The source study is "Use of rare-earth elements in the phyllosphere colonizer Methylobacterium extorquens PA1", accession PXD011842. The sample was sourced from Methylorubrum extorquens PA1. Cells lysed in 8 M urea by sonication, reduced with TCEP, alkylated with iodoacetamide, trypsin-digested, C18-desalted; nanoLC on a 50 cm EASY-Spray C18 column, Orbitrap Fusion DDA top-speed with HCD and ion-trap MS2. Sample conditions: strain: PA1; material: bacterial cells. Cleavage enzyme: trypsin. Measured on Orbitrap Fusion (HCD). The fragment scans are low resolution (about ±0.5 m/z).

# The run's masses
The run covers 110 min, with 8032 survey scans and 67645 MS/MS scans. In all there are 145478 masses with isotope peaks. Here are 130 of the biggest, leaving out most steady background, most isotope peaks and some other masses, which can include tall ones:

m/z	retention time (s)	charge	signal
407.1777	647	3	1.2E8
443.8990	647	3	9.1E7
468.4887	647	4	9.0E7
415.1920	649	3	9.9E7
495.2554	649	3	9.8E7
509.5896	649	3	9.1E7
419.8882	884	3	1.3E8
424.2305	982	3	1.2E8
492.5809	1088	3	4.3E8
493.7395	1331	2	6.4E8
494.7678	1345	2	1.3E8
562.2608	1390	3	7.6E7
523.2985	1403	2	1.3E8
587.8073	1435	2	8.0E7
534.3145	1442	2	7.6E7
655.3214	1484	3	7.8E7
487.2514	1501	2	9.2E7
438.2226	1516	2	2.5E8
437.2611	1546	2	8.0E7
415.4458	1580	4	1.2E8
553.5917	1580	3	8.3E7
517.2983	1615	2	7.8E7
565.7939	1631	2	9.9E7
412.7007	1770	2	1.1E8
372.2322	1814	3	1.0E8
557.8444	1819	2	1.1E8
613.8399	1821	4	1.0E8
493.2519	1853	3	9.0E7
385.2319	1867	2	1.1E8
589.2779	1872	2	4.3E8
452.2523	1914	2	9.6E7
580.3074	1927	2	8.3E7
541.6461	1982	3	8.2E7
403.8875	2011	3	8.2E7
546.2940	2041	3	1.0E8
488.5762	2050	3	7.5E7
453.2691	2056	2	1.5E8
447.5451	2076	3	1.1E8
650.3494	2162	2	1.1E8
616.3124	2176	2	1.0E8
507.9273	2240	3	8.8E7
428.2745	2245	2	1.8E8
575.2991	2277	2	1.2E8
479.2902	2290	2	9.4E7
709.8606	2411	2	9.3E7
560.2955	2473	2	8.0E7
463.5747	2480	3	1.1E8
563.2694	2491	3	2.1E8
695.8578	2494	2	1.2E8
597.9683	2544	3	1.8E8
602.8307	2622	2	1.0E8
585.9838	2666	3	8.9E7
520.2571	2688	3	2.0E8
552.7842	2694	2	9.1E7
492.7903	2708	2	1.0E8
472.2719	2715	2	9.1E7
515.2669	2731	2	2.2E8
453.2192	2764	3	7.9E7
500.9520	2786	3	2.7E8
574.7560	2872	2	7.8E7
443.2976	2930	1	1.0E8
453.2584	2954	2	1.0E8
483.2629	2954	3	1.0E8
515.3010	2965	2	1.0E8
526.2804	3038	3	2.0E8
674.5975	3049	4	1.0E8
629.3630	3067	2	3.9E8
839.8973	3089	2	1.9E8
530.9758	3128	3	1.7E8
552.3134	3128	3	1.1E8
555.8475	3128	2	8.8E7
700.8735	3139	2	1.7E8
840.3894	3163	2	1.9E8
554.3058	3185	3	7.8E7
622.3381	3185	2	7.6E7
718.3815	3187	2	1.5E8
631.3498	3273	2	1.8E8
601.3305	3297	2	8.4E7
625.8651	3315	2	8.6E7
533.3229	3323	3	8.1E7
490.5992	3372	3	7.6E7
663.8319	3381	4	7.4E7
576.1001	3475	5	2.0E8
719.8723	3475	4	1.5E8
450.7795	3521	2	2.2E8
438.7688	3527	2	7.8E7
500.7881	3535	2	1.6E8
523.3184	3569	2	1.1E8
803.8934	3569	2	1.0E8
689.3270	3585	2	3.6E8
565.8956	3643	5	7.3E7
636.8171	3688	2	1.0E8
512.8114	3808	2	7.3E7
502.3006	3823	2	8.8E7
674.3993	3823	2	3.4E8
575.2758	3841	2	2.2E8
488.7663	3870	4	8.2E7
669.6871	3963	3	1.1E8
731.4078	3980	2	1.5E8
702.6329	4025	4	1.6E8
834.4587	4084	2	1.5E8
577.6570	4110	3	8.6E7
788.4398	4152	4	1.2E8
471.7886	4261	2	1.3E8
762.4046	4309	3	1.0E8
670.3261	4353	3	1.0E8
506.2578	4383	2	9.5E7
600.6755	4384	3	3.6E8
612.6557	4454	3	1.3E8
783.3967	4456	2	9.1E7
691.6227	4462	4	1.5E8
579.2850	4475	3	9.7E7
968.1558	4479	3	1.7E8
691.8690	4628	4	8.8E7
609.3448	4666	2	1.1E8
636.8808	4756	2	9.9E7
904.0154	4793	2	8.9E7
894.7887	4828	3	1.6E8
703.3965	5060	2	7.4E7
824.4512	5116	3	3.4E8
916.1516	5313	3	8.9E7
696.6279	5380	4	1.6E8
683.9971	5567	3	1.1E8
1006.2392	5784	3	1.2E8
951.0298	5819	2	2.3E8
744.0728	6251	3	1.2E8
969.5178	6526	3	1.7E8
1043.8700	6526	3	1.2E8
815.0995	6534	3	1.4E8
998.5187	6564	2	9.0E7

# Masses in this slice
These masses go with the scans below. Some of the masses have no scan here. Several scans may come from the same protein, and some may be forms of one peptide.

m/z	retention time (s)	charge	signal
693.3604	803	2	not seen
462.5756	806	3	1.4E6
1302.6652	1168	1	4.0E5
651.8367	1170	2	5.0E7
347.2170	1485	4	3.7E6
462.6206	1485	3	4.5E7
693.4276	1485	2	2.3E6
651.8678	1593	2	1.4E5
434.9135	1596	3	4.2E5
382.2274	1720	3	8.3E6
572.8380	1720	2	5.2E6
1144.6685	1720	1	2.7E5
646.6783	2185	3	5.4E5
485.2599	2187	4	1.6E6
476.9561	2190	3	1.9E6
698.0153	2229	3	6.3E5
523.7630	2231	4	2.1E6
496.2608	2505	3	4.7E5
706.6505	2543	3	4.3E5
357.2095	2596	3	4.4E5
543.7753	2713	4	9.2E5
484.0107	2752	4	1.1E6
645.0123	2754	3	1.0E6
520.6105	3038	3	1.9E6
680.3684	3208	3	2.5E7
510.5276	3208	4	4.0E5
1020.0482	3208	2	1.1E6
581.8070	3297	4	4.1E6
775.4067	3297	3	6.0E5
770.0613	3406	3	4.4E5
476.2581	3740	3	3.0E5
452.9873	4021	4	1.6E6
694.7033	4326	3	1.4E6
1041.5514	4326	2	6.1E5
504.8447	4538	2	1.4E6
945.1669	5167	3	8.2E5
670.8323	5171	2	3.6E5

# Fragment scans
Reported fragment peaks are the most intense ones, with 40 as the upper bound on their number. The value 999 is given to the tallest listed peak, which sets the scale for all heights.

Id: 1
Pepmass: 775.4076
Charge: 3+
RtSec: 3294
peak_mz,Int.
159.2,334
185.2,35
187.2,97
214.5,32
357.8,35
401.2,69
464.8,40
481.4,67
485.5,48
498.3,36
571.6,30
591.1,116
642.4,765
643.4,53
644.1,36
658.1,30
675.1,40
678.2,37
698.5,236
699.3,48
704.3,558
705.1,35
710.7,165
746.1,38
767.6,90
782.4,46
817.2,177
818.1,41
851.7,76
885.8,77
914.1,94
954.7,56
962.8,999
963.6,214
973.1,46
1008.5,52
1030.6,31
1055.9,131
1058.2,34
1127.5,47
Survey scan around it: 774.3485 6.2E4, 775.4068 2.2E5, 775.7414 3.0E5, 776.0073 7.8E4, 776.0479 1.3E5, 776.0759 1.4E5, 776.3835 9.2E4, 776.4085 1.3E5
Fragment ions: 159.2 (imm(W)); 187.2 (a2); 401.2 (b3); 498.3 (b4); 591.1 (y16+++); 642.4 (y18+++); 698.5 (y19-NH3+++ or y19-H2O+++); 704.3 (y19+++); 710.7 (y13++); 767.6 (y14++); 782.4 (y8); 817.2 (y15++); 885.8 (y16++); 914.1 (y17++); 962.8 (y18++); 1055.9 (y19++)
Match: TLWPGHVNPRPTWPAEAAPAR
Certainty: high, 90%
Other candidates: none close
Protein: Uncharacterized protein (BK022_17210, A0A1S1NYC3, Methylorubrum extorquens)

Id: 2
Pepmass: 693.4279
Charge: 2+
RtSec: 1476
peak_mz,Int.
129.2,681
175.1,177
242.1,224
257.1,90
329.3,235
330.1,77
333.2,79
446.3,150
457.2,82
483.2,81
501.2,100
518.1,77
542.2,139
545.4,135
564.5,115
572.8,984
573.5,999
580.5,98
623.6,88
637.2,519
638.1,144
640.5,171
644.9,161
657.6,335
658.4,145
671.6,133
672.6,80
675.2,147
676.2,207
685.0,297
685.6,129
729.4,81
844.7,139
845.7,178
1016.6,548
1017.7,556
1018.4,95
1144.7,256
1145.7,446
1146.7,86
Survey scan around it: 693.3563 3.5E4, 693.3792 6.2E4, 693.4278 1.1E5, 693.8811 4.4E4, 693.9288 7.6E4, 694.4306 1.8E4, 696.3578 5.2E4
Fragment ions: 175.1 (y1); 242.1 (b2); 333.2 (y3); 446.3 (y4); 542.2 (b5); 545.4 (y5); 572.8 (y11++); 637.2 (y12++); 844.7 (y8); 1016.6 (y10); 1144.7 (y11)
Match: IKKGDTVVVLTGR
Certainty: very high, 99%
Other candidates: none close
Protein: Large ribosomal subunit protein uL24 (rplX, A9W4S9, Methylorubrum extorquens)

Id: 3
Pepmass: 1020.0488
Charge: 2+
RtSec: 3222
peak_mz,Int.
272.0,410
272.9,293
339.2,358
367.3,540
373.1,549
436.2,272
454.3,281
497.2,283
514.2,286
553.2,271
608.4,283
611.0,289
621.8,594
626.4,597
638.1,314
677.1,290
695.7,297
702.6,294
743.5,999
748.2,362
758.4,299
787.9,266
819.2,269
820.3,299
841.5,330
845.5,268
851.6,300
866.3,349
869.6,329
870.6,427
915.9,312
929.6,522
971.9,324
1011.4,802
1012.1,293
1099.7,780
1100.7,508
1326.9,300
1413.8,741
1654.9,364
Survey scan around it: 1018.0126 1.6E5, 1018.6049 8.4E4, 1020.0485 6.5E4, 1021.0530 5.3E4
Fragment ions: 272.0 (b3); 367.3 (b4-H2O); 373.1 (y3); 608.4 (b6-H2O); 626.4 (b6); 743.5 (y7); 819.2 (y16-H2O++); 929.6 (y9); 1011.4 (precursor-H2O++); 1099.7 (y11); 1100.7 (y11 isotope); 1326.9 (y13); 1413.8 (y14); 1654.9 (y16)
Match: EAAIQLSNIAVADANGKPTR
Certainty: high, 90%
Other candidates: none close
Protein: Large ribosomal subunit protein uL24 (rplX, A9W4S9, Methylorubrum extorquens)

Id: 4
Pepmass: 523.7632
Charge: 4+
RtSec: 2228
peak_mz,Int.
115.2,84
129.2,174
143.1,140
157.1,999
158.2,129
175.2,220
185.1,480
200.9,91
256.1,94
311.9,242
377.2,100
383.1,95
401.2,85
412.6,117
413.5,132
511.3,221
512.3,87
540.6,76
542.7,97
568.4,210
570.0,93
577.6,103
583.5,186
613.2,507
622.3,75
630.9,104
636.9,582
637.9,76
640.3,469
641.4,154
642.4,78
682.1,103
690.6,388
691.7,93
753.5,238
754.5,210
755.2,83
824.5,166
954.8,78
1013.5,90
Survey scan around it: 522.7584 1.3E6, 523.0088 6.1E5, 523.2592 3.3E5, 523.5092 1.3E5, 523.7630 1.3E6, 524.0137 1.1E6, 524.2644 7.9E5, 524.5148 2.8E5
Fragment ions: 157.1 (a2 or y1-H2O); 175.2 (y1); 185.1 (b2); 256.1 (b3); 377.2 (y6++); 383.1 (y3); 511.3 (y4); 512.3 (y4 isotope); 577.6 (y10++); 613.2 (y16+++); 622.3 (y5-H2O); 636.9 (y17+++); 640.3 (y5); 641.4 (y5 isotope); 690.6 (y12++); 753.5 (y6); 824.5 (y7); 954.8 (y17++)
Match: ALAAEEKPEAEEALEQAHR
Certainty: very high, 99%
Other candidates: none close
Protein: Peptide chain release factor 1 (prfA, A9W1A4, Methylorubrum extorquens)

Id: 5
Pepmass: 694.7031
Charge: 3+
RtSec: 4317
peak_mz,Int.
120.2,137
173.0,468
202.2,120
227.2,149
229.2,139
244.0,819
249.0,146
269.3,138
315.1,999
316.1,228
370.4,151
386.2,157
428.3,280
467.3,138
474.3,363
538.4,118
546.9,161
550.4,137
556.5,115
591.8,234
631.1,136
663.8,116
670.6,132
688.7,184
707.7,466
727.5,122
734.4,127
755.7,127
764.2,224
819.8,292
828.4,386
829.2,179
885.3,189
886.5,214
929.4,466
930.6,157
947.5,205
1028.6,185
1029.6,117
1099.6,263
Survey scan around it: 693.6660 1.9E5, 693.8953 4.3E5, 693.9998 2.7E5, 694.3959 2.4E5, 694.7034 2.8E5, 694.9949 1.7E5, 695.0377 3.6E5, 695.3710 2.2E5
Against scan 3, the neutral mass is about 43.00 Da heavier. The peaks in common include scan 3's y9 and y11. Shifted by that mass: scan 3's b3 to 315.1.
Fragment ions: 173.0 (b1); 244.0 (b2); 315.1 (b3); 428.3 (b4); 550.4 (y11++); 663.8 (y13++); 670.6 (b13++); 688.7 (precursor-H2O+++); 707.7 (y14++); 764.2 (y15++); 929.4 (y9); 1028.6 (y10); 1029.6 (y10 isotope); 1099.6 (y11)
Match: [Carbamyl]-EAAIQLSNIAVADANGKPTR
Certainty: high, 90%
Other candidates: none close
Protein: Large ribosomal subunit protein uL24 (rplX, A9W4S9, Methylorubrum extorquens)

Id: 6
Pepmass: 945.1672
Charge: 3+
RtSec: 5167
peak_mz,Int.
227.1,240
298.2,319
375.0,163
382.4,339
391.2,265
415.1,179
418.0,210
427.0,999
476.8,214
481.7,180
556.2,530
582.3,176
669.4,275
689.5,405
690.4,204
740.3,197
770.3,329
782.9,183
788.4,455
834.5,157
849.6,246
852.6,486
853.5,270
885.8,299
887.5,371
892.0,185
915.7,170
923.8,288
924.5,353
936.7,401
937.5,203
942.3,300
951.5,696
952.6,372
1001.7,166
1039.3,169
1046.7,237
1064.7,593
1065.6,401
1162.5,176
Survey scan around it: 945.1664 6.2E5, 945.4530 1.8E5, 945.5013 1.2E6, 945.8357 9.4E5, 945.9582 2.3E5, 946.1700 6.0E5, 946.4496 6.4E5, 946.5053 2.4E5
Fragment ions: 391.2 (b8++); 427.0 (b9++); 689.5 (y6); 690.4 (y6 isotope); 788.4 (y7); 834.5 (b9-H2O); 852.6 (b9); 853.5 (b9 isotope); 885.8 (y16++); 887.5 (y8); 942.3 (y17++); 951.5 (b10); 952.6 (b10 isotope); 1046.7 (b11-H2O); 1064.7 (b11); 1065.6 (b11 isotope)
Match: IHTSAATVAVLPEAEEVDIVVNEADLK
Certainty: high, 90%
Other candidates: none close
Protein: Peptide chain release factor 1 (prfA, A9W1A4, Methylorubrum extorquens)

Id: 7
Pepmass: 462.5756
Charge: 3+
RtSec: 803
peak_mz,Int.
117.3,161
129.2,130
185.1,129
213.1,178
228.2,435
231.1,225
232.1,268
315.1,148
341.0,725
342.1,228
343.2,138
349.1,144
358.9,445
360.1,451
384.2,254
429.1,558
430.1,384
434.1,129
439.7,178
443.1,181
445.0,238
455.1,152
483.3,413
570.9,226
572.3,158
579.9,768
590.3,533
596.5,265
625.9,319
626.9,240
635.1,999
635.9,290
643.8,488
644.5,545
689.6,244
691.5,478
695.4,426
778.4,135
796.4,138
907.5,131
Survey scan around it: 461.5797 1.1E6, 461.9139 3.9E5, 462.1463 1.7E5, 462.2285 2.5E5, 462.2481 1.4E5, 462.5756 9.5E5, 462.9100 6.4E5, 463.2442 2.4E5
Fragment ions: 228.2 (b2); 231.1 (y4++); 232.1 (y2); 360.1 (y3); 384.2 (b3); 483.3 (b4); 570.9 (y10-H2O++); 572.3 (y5-H2O); 579.9 (y10++); 590.3 (y5); 643.8 (y11++); 691.5 (y6); 695.4 (b6); 778.4 (b7-H2O); 796.4 (b7); 907.5 (b8-H2O)
Match: VQRVPDTETQGR
Certainty: very high, 99%
Other candidates: none close
Protein: Peptide chain release factor 1 (prfA, A9W1A4, Methylorubrum extorquens)

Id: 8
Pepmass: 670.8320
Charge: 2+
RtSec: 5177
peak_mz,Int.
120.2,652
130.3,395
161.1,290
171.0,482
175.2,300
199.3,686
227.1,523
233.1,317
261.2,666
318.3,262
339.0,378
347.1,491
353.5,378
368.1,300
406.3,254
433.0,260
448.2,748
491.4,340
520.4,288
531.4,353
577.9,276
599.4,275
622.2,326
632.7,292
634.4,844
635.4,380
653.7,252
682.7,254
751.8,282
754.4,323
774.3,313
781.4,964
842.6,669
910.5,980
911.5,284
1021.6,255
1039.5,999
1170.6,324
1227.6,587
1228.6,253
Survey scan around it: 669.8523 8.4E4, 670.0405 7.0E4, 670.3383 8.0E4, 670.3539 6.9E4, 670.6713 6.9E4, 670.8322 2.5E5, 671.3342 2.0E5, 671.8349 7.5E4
Fragment ions: 120.2 (imm(F)); 171.0 (b2); 347.1 (y3); 448.2 (y4); 520.4 (y8++); 634.4 (y5); 635.4 (y5 isotope); 781.4 (y6); 910.5 (y7); 911.5 (y7 isotope); 1021.6 (y8-H2O); 1039.5 (y8); 1170.6 (y9); 1227.6 (y10); 1228.6 (y10 isotope)
Match: LGMEEFWTSLK
Certainty: very high, 99%
Other candidates: none close
Protein: Lactate utilization protein (KEC54_14750, A0AAX3W8V4, Methylorubrum extorquens)

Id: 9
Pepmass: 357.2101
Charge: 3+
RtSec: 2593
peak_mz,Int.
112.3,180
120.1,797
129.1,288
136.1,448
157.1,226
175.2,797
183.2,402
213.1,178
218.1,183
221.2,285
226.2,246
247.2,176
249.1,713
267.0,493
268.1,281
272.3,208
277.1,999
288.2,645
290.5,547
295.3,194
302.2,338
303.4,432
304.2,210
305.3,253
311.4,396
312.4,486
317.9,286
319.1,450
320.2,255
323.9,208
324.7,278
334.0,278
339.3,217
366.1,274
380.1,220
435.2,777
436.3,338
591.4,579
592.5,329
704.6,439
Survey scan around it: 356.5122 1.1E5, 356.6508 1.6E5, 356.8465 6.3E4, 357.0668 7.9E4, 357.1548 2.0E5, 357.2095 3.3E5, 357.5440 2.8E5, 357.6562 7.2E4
Fragment ions: 120.1 (imm(F)); 157.1 (y1-H2O); 175.2 (y1); 218.1 (y3++); 288.2 (y2); 366.1 (b3); 435.2 (y3); 591.4 (y5); 704.6 (y6)
Match: VEHLGVFIR
Certainty: very high, 99%
Other candidates: none close
Protein: Lactate utilization protein (KEC54_14750, A0AAX3W8V4, Methylorubrum extorquens)

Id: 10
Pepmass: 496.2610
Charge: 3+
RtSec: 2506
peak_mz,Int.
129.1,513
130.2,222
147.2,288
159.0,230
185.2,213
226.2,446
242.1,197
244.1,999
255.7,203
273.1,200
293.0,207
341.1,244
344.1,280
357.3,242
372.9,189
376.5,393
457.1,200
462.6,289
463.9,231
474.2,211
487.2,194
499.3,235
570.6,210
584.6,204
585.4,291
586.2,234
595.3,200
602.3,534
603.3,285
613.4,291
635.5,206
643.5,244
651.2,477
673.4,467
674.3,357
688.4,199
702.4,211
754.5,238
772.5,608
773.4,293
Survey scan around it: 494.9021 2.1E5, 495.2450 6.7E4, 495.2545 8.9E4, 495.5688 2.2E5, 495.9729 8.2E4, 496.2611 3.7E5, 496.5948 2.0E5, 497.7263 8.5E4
Fragment ions: 129.1 (y1-H2O); 147.2 (y1); 159.0 (a2); 226.2 (y2-H2O or b3-H2O); 244.1 (y2 or b3); 357.3 (y3-H2O); 474.2 (y4); 487.2 (b5); 585.4 (y5-NH3); 602.3 (y5); 613.4 (b12-H2O++ or y11-H2O++); 651.2 (y12++); 673.4 (b7); 772.5 (b8); 773.4 (b8 isotope)
Match: DAGRSGEVIQVMPK
Certainty: very high, 99%
Other candidates: none close
Protein: Large ribosomal subunit protein uL24 (rplX, A9W4S9, Methylorubrum extorquens)

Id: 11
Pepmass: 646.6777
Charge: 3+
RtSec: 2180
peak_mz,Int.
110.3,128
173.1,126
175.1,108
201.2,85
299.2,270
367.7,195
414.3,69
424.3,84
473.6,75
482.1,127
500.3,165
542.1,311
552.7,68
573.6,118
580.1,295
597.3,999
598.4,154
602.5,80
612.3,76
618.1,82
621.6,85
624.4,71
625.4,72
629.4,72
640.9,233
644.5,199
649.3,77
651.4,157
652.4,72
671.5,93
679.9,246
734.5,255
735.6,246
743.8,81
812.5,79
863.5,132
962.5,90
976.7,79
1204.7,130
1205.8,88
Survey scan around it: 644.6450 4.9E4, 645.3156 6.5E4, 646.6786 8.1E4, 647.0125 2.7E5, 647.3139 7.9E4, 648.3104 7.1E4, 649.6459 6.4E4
Fragment ions: 110.3 (imm(H)); 173.1 (a2); 175.1 (y1); 201.2 (b2); 299.2 (y5++); 367.7 (y6++); 482.1 (b9++); 500.3 (y4); 542.1 (y14+++); 580.1 (y15+++); 597.3 (y5); 598.4 (y5 isotope); 618.1 (y16+++); 640.9 (precursor-H2O+++); 644.5 (y11++); 651.4 (b6); 652.4 (b6 isotope); 671.5 (b12++); 679.9 (y12++); 734.5 (y6); 743.8 (y13++); 812.5 (y14++); 863.5 (y7); 962.5 (b9); 976.7 (y8); 1204.7 (b11); 1205.8 (b11 isotope)
Match: SLNHQAPLTIEHPPVER
Certainty: very high, 99%
Other candidates: none close
Protein: Uncharacterized protein (BK022_17210, A0A1S1NYC3, Methylorubrum extorquens)

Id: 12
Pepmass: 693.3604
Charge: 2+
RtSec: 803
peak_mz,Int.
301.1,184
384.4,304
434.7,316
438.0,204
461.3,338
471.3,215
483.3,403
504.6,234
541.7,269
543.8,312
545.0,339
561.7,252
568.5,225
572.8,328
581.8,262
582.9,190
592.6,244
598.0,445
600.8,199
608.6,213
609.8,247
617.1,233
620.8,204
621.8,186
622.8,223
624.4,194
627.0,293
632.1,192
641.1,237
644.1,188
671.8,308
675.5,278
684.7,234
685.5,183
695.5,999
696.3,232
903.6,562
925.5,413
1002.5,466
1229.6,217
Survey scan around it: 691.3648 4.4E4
The same neutral mass as scan 7, in a different charge state and at about the same time. The peaks in common include scan 7's b3, b4, b6 and y11++.
Fragment ions: 384.4 (b3); 461.3 (y4); 483.3 (b4); 644.1 (y11++); 684.7 (precursor-H2O++); 695.5 (b6); 696.3 (b6 isotope); 903.6 (y8); 925.5 (b8); 1002.5 (y9)
Match: VQRVPDTETQGR
Certainty: high, 90%
Other candidates: none close
Protein: Peptide chain release factor 1 (prfA, A9W1A4, Methylorubrum extorquens)

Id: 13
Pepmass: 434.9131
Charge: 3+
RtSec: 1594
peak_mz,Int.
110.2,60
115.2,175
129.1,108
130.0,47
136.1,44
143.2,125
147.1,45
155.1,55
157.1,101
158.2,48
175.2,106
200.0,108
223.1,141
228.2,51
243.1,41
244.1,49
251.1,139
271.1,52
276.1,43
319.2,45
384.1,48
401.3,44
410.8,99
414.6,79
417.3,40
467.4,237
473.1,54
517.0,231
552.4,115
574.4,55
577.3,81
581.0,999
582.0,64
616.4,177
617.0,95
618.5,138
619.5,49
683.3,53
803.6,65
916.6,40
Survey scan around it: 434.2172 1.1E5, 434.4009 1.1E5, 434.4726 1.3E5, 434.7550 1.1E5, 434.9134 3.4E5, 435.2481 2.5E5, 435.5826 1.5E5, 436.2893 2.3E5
Fragment ions: 115.2 (a2); 136.1 (imm(Y)); 143.2 (b2); 157.1 (y1-H2O); 175.2 (y1); 200.0 (b3); 243.1 (a4); 271.1 (b4); 410.8 (y7++); 467.4 (y8++); 517.0 (y9++); 552.4 (y10++ or b7-H2O); 577.3 (y5); 581.0 (y11++); 616.4 (y12++); 916.6 (y8-NH3)
Match: AAGAVLSRPAAYR
Certainty: very high, 99%
Other candidates: none close
Protein: Lactate utilization protein (KEC54_14750, A0AAX3W8V4, Methylorubrum extorquens)

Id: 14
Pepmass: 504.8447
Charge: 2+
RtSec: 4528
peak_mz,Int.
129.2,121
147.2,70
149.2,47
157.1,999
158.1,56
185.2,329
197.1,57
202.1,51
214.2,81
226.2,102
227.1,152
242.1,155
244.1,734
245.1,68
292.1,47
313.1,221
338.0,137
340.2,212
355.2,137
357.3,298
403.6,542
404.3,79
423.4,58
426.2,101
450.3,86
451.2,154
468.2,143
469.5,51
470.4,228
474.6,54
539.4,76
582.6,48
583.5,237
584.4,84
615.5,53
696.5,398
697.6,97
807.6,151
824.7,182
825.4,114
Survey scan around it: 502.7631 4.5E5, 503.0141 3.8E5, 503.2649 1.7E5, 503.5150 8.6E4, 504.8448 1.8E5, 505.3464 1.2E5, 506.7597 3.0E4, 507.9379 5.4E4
Fragment ions: 147.2 (y1); 157.1 (a2); 185.2 (b2); 226.2 (y2-H2O); 227.1 (y2-NH3); 244.1 (y2); 292.1 (y5++); 313.1 (b3); 340.2 (y3-NH3); 357.3 (y3); 426.2 (b4); 469.5 (y8++); 470.4 (y4); 539.4 (b5); 583.5 (y5); 584.4 (y5 isotope); 696.5 (y6); 697.6 (y6 isotope); 807.6 (y7-NH3); 824.7 (y7)
Match: ALQLILLPK
Certainty: very high, 99%
Other candidates: none close
Protein: Peptide chain release factor 1 (prfA, A9W1A4, Methylorubrum extorquens)

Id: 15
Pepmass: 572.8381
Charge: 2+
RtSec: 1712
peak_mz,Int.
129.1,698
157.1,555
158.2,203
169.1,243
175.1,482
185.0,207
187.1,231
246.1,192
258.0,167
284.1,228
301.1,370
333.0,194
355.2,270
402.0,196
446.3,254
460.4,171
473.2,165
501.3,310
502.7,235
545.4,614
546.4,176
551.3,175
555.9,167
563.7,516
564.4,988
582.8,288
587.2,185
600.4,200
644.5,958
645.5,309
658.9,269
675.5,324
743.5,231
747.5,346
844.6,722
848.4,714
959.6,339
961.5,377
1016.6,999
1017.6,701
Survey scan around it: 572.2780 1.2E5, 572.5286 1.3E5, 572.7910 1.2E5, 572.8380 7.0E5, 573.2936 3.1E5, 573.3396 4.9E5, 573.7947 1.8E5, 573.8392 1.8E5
Against scan 2, the neutral mass is about 241.18 Da lighter. Shared peaks include scan 2's y1, y4, y5, y8 and y10. Shifted by that mass: scan 2's b5 to 301.1 (b3 here).
Fragment ions: 157.1 (y1-H2O); 169.1 (b2-NH3); 175.1 (y1); 284.1 (b3-NH3); 301.1 (b3); 446.3 (y4); 501.3 (b5); 545.4 (y5); 546.4 (y5 isotope); 563.7 (precursor-H2O++); 600.4 (b6); 644.5 (y6); 645.5 (y6 isotope); 743.5 (y7); 844.6 (y8); 959.6 (y9); 1016.6 (y10); 1017.6 (y10 isotope)
Match: KGDTVVVLTGR
Certainty: very high, 99%
Other candidates: none close
Protein: Large ribosomal subunit protein uL24 (rplX, A9W4S9, Methylorubrum extorquens)

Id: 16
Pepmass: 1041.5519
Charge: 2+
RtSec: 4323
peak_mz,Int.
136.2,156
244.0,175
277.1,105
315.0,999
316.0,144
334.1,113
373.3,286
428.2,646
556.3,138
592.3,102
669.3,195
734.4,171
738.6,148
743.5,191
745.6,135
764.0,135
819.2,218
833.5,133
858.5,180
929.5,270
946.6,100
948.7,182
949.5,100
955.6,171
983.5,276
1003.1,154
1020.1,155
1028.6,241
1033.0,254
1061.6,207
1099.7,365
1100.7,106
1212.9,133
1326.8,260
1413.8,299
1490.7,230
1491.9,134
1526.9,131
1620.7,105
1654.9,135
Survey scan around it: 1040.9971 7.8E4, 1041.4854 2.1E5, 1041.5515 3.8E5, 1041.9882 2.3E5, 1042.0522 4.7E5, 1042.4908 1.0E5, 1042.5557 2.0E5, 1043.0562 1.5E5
Same neutral mass as scan 5, in a different charge state and at about the same time. Shared peaks include that scan's b2, b3, b4, y9, y10, y11 and y15++.
Fragment ions: 244.0 (b2); 315.0 (b3); 373.3 (y3); 428.2 (b4); 556.3 (b5); 669.3 (b6); 743.5 (y7); 764.0 (y15++); 819.2 (y16-H2O++); 858.5 (y8); 929.5 (y9); 955.6 (a9 or y19++); 983.5 (b9); 1028.6 (y10); 1099.7 (y11); 1100.7 (y11 isotope); 1212.9 (y12); 1326.8 (y13); 1413.8 (y14); 1526.9 (y15); 1654.9 (y16)
Match: [Carbamyl]-EAAIQLSNIAVADANGKPTR
Certainty: high, 90%
Other candidates: none close
Protein: Large ribosomal subunit protein uL24 (rplX, A9W4S9, Methylorubrum extorquens)

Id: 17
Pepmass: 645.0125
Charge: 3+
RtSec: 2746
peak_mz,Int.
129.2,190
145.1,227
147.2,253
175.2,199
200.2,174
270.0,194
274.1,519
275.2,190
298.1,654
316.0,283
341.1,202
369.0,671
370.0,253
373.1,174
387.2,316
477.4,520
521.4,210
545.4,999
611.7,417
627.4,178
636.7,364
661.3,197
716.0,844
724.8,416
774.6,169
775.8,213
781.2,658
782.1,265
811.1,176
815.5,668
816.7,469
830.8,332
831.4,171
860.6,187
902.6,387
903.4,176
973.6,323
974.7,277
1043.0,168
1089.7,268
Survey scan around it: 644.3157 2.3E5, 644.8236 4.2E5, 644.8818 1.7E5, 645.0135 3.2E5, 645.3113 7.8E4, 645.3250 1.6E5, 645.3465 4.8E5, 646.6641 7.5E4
Fragment ions: 145.1 (b2); 175.2 (y1); 274.1 (y2 or b3); 373.1 (b4); 521.4 (y13+++); 545.4 (y9++); 724.8 (y12++); 781.2 (y13++); 830.8 (y14++ or b15++); 1089.7 (y9)
Match: SGEVIQVMPKEDKAFVR
Certainty: high, 90%
Other candidates: none close
Protein: Large ribosomal subunit protein uL24 (rplX, A9W4S9, Methylorubrum extorquens)

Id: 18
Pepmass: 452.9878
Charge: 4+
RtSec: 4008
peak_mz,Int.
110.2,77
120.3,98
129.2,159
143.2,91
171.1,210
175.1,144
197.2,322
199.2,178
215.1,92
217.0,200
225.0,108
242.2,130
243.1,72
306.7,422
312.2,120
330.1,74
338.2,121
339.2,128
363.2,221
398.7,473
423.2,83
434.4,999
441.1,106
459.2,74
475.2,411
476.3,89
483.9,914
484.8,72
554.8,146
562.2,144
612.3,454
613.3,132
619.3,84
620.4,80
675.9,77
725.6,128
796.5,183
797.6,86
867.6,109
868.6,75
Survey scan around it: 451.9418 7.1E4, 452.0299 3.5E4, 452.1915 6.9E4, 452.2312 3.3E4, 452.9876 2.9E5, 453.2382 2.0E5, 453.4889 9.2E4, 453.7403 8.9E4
Fragment ions: 110.2 (imm(H)); 175.1 (y1); 215.1 (a2); 225.0 (b2-H2O); 306.7 (y4++); 312.2 (b3-H2O); 330.1 (b3); 338.2 (y2); 363.2 (y5++); 398.7 (y6++); 434.4 (y7++); 441.1 (b4-H2O); 459.2 (b4); 475.2 (y3); 476.3 (y3 isotope); 483.9 (y8++); 562.2 (y10++); 612.3 (y4); 613.3 (y4 isotope); 619.3 (y11++); 675.9 (y12++); 725.6 (y5); 796.5 (y6); 797.6 (y6 isotope); 867.6 (y7); 868.6 (y7 isotope)
Match: ELSELDGVVAAIHHYR
Certainty: very high, 99%
Other candidates: none close
Protein: Peptide chain release factor 1 (prfA, A9W1A4, Methylorubrum extorquens)

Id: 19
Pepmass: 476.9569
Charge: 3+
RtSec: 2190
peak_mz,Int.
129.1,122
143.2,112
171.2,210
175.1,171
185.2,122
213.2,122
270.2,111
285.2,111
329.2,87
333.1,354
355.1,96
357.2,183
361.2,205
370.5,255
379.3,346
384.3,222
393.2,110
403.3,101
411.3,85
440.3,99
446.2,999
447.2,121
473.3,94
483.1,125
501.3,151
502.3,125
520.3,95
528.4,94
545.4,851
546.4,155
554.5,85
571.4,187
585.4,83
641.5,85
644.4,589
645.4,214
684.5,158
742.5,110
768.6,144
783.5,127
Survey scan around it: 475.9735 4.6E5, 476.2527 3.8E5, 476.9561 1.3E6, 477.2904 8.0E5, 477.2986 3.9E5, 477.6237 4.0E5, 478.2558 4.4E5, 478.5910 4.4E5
Relative to scan 2, this peptide measures about 43.01 Da heavier. Recurring here: that scan's y1, y3, y4 and y5. Moved by the same mass: that scan's b2 to 285.2, b5 to 585.4.
Fragment ions: 129.1 (a1); 143.2 (b2++); 175.1 (y1); 285.2 (b2); 333.1 (y3); 384.3 (b7-H2O++); 393.2 (b7++); 446.2 (y4); 447.2 (y4 isotope); 528.4 (y5-NH3); 545.4 (y5); 546.4 (y5 isotope); 585.4 (b5); 644.4 (y6); 645.4 (y6 isotope)
Match: [Carbamyl]-IKKGDTVVVLTGR
Certainty: moderate, 70%
Other candidates: IK[Carbamyl]KGDTVVVLTGR (very low, 10%)
The doubt is over which residue is modified.
Protein: Large ribosomal subunit protein uL24 (rplX, A9W4S9, Methylorubrum extorquens), if the peptide is right

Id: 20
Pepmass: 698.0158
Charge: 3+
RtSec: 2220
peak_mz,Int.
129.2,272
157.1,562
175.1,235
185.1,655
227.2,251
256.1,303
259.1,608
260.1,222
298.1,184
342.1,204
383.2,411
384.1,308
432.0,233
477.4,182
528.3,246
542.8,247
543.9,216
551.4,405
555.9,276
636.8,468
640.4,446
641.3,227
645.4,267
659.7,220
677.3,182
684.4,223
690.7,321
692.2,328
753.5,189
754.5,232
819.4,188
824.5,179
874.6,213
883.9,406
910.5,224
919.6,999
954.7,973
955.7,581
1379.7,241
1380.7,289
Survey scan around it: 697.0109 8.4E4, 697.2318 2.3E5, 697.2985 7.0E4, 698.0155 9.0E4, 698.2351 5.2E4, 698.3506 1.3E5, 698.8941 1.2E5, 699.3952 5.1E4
The same neutral mass as scan 4, in a different charge state and at about the same time. Shared peaks include scan 4's y1, y3, y5, y6, y7, y12++, y17++ and y17+++.
Fragment ions: 157.1 (a2 or y1-H2O); 175.1 (y1); 185.1 (b2); 256.1 (b3 or y4++); 383.2 (y3); 477.4 (y8++); 636.8 (y17+++); 640.4 (y5); 641.3 (y5 isotope); 690.7 (y12++); 692.2 (precursor-H2O+++); 753.5 (y6); 754.5 (y13++); 824.5 (y7); 874.6 (y15-H2O++); 954.7 (y17++); 1379.7 (y12)
Match: ALAAEEKPEAEEALEQAHR
Certainty: very high, 99%
Other candidates: none close
Protein: Peptide chain release factor 1 (prfA, A9W1A4, Methylorubrum extorquens)

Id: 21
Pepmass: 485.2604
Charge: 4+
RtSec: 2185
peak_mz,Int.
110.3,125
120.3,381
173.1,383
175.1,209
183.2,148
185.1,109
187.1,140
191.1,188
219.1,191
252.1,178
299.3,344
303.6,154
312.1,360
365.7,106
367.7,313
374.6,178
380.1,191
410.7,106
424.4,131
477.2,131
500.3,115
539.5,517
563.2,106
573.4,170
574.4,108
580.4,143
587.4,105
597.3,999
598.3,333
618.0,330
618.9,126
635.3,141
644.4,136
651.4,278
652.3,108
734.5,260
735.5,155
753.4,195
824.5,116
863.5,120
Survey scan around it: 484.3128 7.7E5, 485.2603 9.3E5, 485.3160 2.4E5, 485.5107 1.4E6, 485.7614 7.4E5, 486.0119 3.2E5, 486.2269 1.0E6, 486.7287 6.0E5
Same neutral mass as scan 11, in a different charge state and at about the same time. The peaks in common include scan 11's y4, y5, y5++, y6, y6++, y7, y11++ and y16+++.
Fragment ions: 110.3 (imm(H)); 173.1 (a2); 175.1 (y1); 183.2 (b2-H2O); 299.3 (y5++); 367.7 (y6++); 500.3 (y4); 539.5 (y9++); 597.3 (y5); 598.3 (y5 isotope); 618.0 (y16+++); 644.4 (y11++); 651.4 (b6); 652.3 (b6 isotope); 734.5 (y6); 735.5 (y6 isotope); 863.5 (y7)
Match: SLNHQAPLTIEHPPVER
Certainty: very high, 99%
Other candidates: none close
Protein: Uncharacterized protein (BK022_17210, A0A1S1NYC3, Methylorubrum extorquens)

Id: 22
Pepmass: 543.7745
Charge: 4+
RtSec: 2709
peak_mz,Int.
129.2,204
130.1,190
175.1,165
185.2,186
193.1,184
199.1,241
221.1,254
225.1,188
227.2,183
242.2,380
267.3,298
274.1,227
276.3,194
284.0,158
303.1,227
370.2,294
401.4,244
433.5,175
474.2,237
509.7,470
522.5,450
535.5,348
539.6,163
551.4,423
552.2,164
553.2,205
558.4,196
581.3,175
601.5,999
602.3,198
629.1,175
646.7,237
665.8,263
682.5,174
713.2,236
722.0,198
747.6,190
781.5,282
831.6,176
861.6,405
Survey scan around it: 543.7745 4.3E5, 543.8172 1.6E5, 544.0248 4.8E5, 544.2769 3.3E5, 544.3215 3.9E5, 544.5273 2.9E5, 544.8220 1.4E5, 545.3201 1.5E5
Fragment ions: 225.1 (b2-NH3); 242.2 (b2); 276.3 (y5++); 370.2 (b3); 401.4 (y11+++); 509.7 (y9++); 539.6 (precursor-H2O++++); 551.4 (y5); 581.3 (b5-NH3); 601.5 (y11++); 646.7 (b11++); 665.8 (y12++); 682.5 (y6); 781.5 (y7)
Match: IQQLDDEEPSHVVMPAVHK
Certainty: very high, 99%
Other candidates: none close
Protein: Lactate utilization protein (KEC54_14750, A0AAX3W8V4, Methylorubrum extorquens)

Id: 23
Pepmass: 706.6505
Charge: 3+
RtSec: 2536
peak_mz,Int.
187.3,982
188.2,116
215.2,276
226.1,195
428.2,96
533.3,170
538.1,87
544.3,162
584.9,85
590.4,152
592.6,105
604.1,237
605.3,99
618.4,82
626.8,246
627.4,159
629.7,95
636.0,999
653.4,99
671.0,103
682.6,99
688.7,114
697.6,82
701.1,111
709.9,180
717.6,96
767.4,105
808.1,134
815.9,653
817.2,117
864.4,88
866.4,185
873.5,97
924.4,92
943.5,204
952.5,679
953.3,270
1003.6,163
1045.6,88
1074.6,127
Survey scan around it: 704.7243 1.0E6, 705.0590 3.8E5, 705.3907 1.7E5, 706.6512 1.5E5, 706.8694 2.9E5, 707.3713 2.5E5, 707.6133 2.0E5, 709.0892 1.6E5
Fragment ions: 187.3 (a2); 215.2 (b2); 538.1 (y9++); 590.4 (y5); 626.8 (b12++); 709.9 (y12++); 767.4 (y13++); 815.9 (y14++); 866.4 (y7); 873.5 (y15++); 924.4 (y16++); 943.5 (y17-H2O++); 952.5 (y17++); 1003.6 (y8); 1074.6 (y9)
Match: TLGTDPDNDDAHYLAESQR
Certainty: very high, 99%
Other candidates: none close
Protein: Lactate utilization protein (KEC54_14750, A0AAX3W8V4, Methylorubrum extorquens)

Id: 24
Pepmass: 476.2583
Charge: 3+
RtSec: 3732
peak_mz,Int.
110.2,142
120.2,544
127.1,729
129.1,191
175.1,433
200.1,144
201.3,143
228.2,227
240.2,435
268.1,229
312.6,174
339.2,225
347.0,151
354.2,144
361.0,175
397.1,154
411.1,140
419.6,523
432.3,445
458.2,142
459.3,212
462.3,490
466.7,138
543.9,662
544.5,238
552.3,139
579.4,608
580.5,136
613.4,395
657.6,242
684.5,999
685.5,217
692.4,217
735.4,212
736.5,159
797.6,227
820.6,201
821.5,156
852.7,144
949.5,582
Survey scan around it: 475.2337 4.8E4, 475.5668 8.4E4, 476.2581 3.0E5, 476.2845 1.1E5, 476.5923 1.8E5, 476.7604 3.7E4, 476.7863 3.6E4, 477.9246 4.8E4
Fragment ions: 120.2 (imm(F)); 175.1 (y1); 200.1 (a2); 228.2 (b2); 347.0 (y5++); 411.1 (y6++); 432.3 (y3); 543.9 (y8++); 579.4 (y4); 580.5 (y4 isotope); 657.6 (y10++); 692.4 (y5); 735.4 (b6); 820.6 (y6); 949.5 (y7)
Match: INIHEQIFAWR
Certainty: very high, 99%
Other candidates: none close
Protein: a variant or close relative of Lactate utilization protein (KEC54_14750, A0AAX3W8V4, Methylorubrum extorquens)

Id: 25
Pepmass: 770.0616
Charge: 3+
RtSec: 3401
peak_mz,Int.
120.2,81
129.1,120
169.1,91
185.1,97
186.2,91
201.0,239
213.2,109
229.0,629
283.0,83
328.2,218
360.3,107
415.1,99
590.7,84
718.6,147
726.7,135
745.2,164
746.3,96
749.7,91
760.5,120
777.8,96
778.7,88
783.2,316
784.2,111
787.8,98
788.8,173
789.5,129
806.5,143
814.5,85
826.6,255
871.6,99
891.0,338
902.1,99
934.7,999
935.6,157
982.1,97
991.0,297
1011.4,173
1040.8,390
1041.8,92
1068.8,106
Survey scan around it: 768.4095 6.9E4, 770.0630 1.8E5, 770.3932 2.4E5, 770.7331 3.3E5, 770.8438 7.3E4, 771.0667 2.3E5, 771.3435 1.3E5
Fragment ions: 129.1 (y1-H2O); 201.0 (a2); 229.0 (b2); 328.2 (b3); 718.6 (y14++); 783.2 (y15++); 826.6 (y16++); 891.0 (y17++); 934.7 (y18++); 982.1 (y19-H2O++); 991.0 (y19++); 1040.8 (y20++)
Match: VEVISESEGTAGGYREVVAEVK
Certainty: high, 90%
Other candidates: none close
Protein: Peptide chain release factor 1 (prfA, A9W1A4, Methylorubrum extorquens)

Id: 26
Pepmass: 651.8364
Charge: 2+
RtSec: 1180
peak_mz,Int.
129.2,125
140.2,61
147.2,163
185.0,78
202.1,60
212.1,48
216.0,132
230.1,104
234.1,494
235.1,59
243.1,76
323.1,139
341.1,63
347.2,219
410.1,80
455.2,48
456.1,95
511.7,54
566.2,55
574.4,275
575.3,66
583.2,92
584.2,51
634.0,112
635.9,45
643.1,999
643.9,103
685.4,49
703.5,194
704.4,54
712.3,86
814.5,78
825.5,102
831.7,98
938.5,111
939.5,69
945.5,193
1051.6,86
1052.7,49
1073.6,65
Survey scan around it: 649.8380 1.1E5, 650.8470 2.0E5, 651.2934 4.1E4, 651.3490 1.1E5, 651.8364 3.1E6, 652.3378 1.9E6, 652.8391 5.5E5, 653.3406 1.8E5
Fragment ions: 129.2 (y1-H2O); 147.2 (y1); 202.1 (a2); 212.1 (b2-H2O); 216.0 (y2-H2O); 230.1 (b2); 234.1 (y2); 341.1 (b3-NH3); 347.2 (y3); 455.2 (b4-NH3); 574.4 (y6); 575.3 (y6 isotope); 583.2 (b5-NH3); 643.1 (precursor-H2O++); 685.4 (y7-H2O); 703.5 (y7); 704.4 (y7 isotope); 712.3 (b6-NH3); 814.5 (y8-NH3); 825.5 (b8-H2O); 831.7 (y8); 938.5 (b9-H2O); 945.5 (y9); 1051.6 (b10-H2O); 1052.7 (b10-H2O isotope); 1073.6 (y10)
Match: QTQNQEGGIISK
Certainty: very high, 99%
Other candidates: none close
Protein: Large ribosomal subunit protein uL24 (rplX, A9W4S9, Methylorubrum extorquens)

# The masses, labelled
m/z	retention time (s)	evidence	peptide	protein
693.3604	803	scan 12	VQRVPDTETQGR	prfA
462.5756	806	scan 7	VQRVPDTETQGR	prfA
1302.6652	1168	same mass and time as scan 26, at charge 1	QTQNQEGGIISK	rplX
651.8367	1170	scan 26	QTQNQEGGIISK	rplX
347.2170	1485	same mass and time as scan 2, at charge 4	IKKGDTVVVLTGR	rplX
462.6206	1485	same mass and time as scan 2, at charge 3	IKKGDTVVVLTGR	rplX
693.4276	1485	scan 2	IKKGDTVVVLTGR	rplX
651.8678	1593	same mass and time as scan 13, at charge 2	AAGAVLSRPAAYR	Lactate utilization protein (A0AAX3W8V4)
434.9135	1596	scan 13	AAGAVLSRPAAYR	Lactate utilization protein (A0AAX3W8V4)
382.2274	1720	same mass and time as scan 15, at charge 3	KGDTVVVLTGR	rplX
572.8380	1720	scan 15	KGDTVVVLTGR	rplX
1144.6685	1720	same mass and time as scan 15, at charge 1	KGDTVVVLTGR	rplX
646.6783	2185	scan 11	SLNHQAPLTIEHPPVER	Uncharacterized protein (A0A1S1NYC3)
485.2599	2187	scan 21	SLNHQAPLTIEHPPVER	Uncharacterized protein (A0A1S1NYC3)
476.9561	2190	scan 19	[Carbamyl]-IKKGDTVVVLTGR (uncertain)	rplX, if the peptide is right
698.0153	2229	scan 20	ALAAEEKPEAEEALEQAHR	prfA
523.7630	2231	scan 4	ALAAEEKPEAEEALEQAHR	prfA
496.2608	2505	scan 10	DAGRSGEVIQVMPK	rplX
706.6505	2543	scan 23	TLGTDPDNDDAHYLAESQR	Lactate utilization protein (A0AAX3W8V4)
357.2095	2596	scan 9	VEHLGVFIR	Lactate utilization protein (A0AAX3W8V4)
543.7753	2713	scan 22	IQQLDDEEPSHVVMPAVHK	Lactate utilization protein (A0AAX3W8V4)
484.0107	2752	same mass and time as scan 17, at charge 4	SGEVIQVMPKEDKAFVR	rplX
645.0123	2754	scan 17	SGEVIQVMPKEDKAFVR	rplX
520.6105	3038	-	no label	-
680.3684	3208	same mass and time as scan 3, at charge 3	EAAIQLSNIAVADANGKPTR	rplX
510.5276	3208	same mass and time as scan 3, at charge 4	EAAIQLSNIAVADANGKPTR	rplX
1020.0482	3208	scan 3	EAAIQLSNIAVADANGKPTR	rplX
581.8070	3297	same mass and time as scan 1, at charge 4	TLWPGHVNPRPTWPAEAAPAR	Uncharacterized protein (A0A1S1NYC3)
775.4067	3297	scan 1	TLWPGHVNPRPTWPAEAAPAR	Uncharacterized protein (A0A1S1NYC3)
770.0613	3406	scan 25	VEVISESEGTAGGYREVVAEVK	prfA
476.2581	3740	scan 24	INIHEQIFAWR	a variant or close relative of Lactate utilization protein (A0AAX3W8V4)
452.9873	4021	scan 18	ELSELDGVVAAIHHYR	prfA
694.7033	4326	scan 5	[Carbamyl]-EAAIQLSNIAVADANGKPTR	rplX
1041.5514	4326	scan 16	[Carbamyl]-EAAIQLSNIAVADANGKPTR	rplX
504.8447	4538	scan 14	ALQLILLPK	prfA
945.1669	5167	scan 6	IHTSAATVAVLPEAEEVDIVVNEADLK	prfA
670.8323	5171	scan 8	LGMEEFWTSLK	Lactate utilization protein (A0AAX3W8V4)

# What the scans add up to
- Scans 1, 11 and 21: 2 peptides of Uncharacterized protein (BK022_17210, A0A1S1NYC3, Methylorubrum extorquens). These scans cover residues 47-63 and 111-131 of its 139 residues.
- Scans 2, 3, 5, 10, 15, 16, 17 and 26: 6 peptides of Large ribosomal subunit protein uL24 (rplX, A9W4S9, Methylorubrum extorquens). These scans cover residues 5-38 and 49-80 of its 104 residues. Scan 19 may belong here too.
- Scans 4, 6, 7, 12, 14, 18, 20 and 25: 6 peptides of Peptide chain release factor 1 (prfA, A9W1A4, Methylorubrum extorquens). These scans cover residues 39-54, 78-105, 148-169 and 186-224 of its 361 residues.
- Scans 8, 9, 13, 22, 23 and 24: 6 peptides of Lactate utilization protein (KEC54_14750, A0AAX3W8V4, Methylorubrum extorquens) or of its close relatives.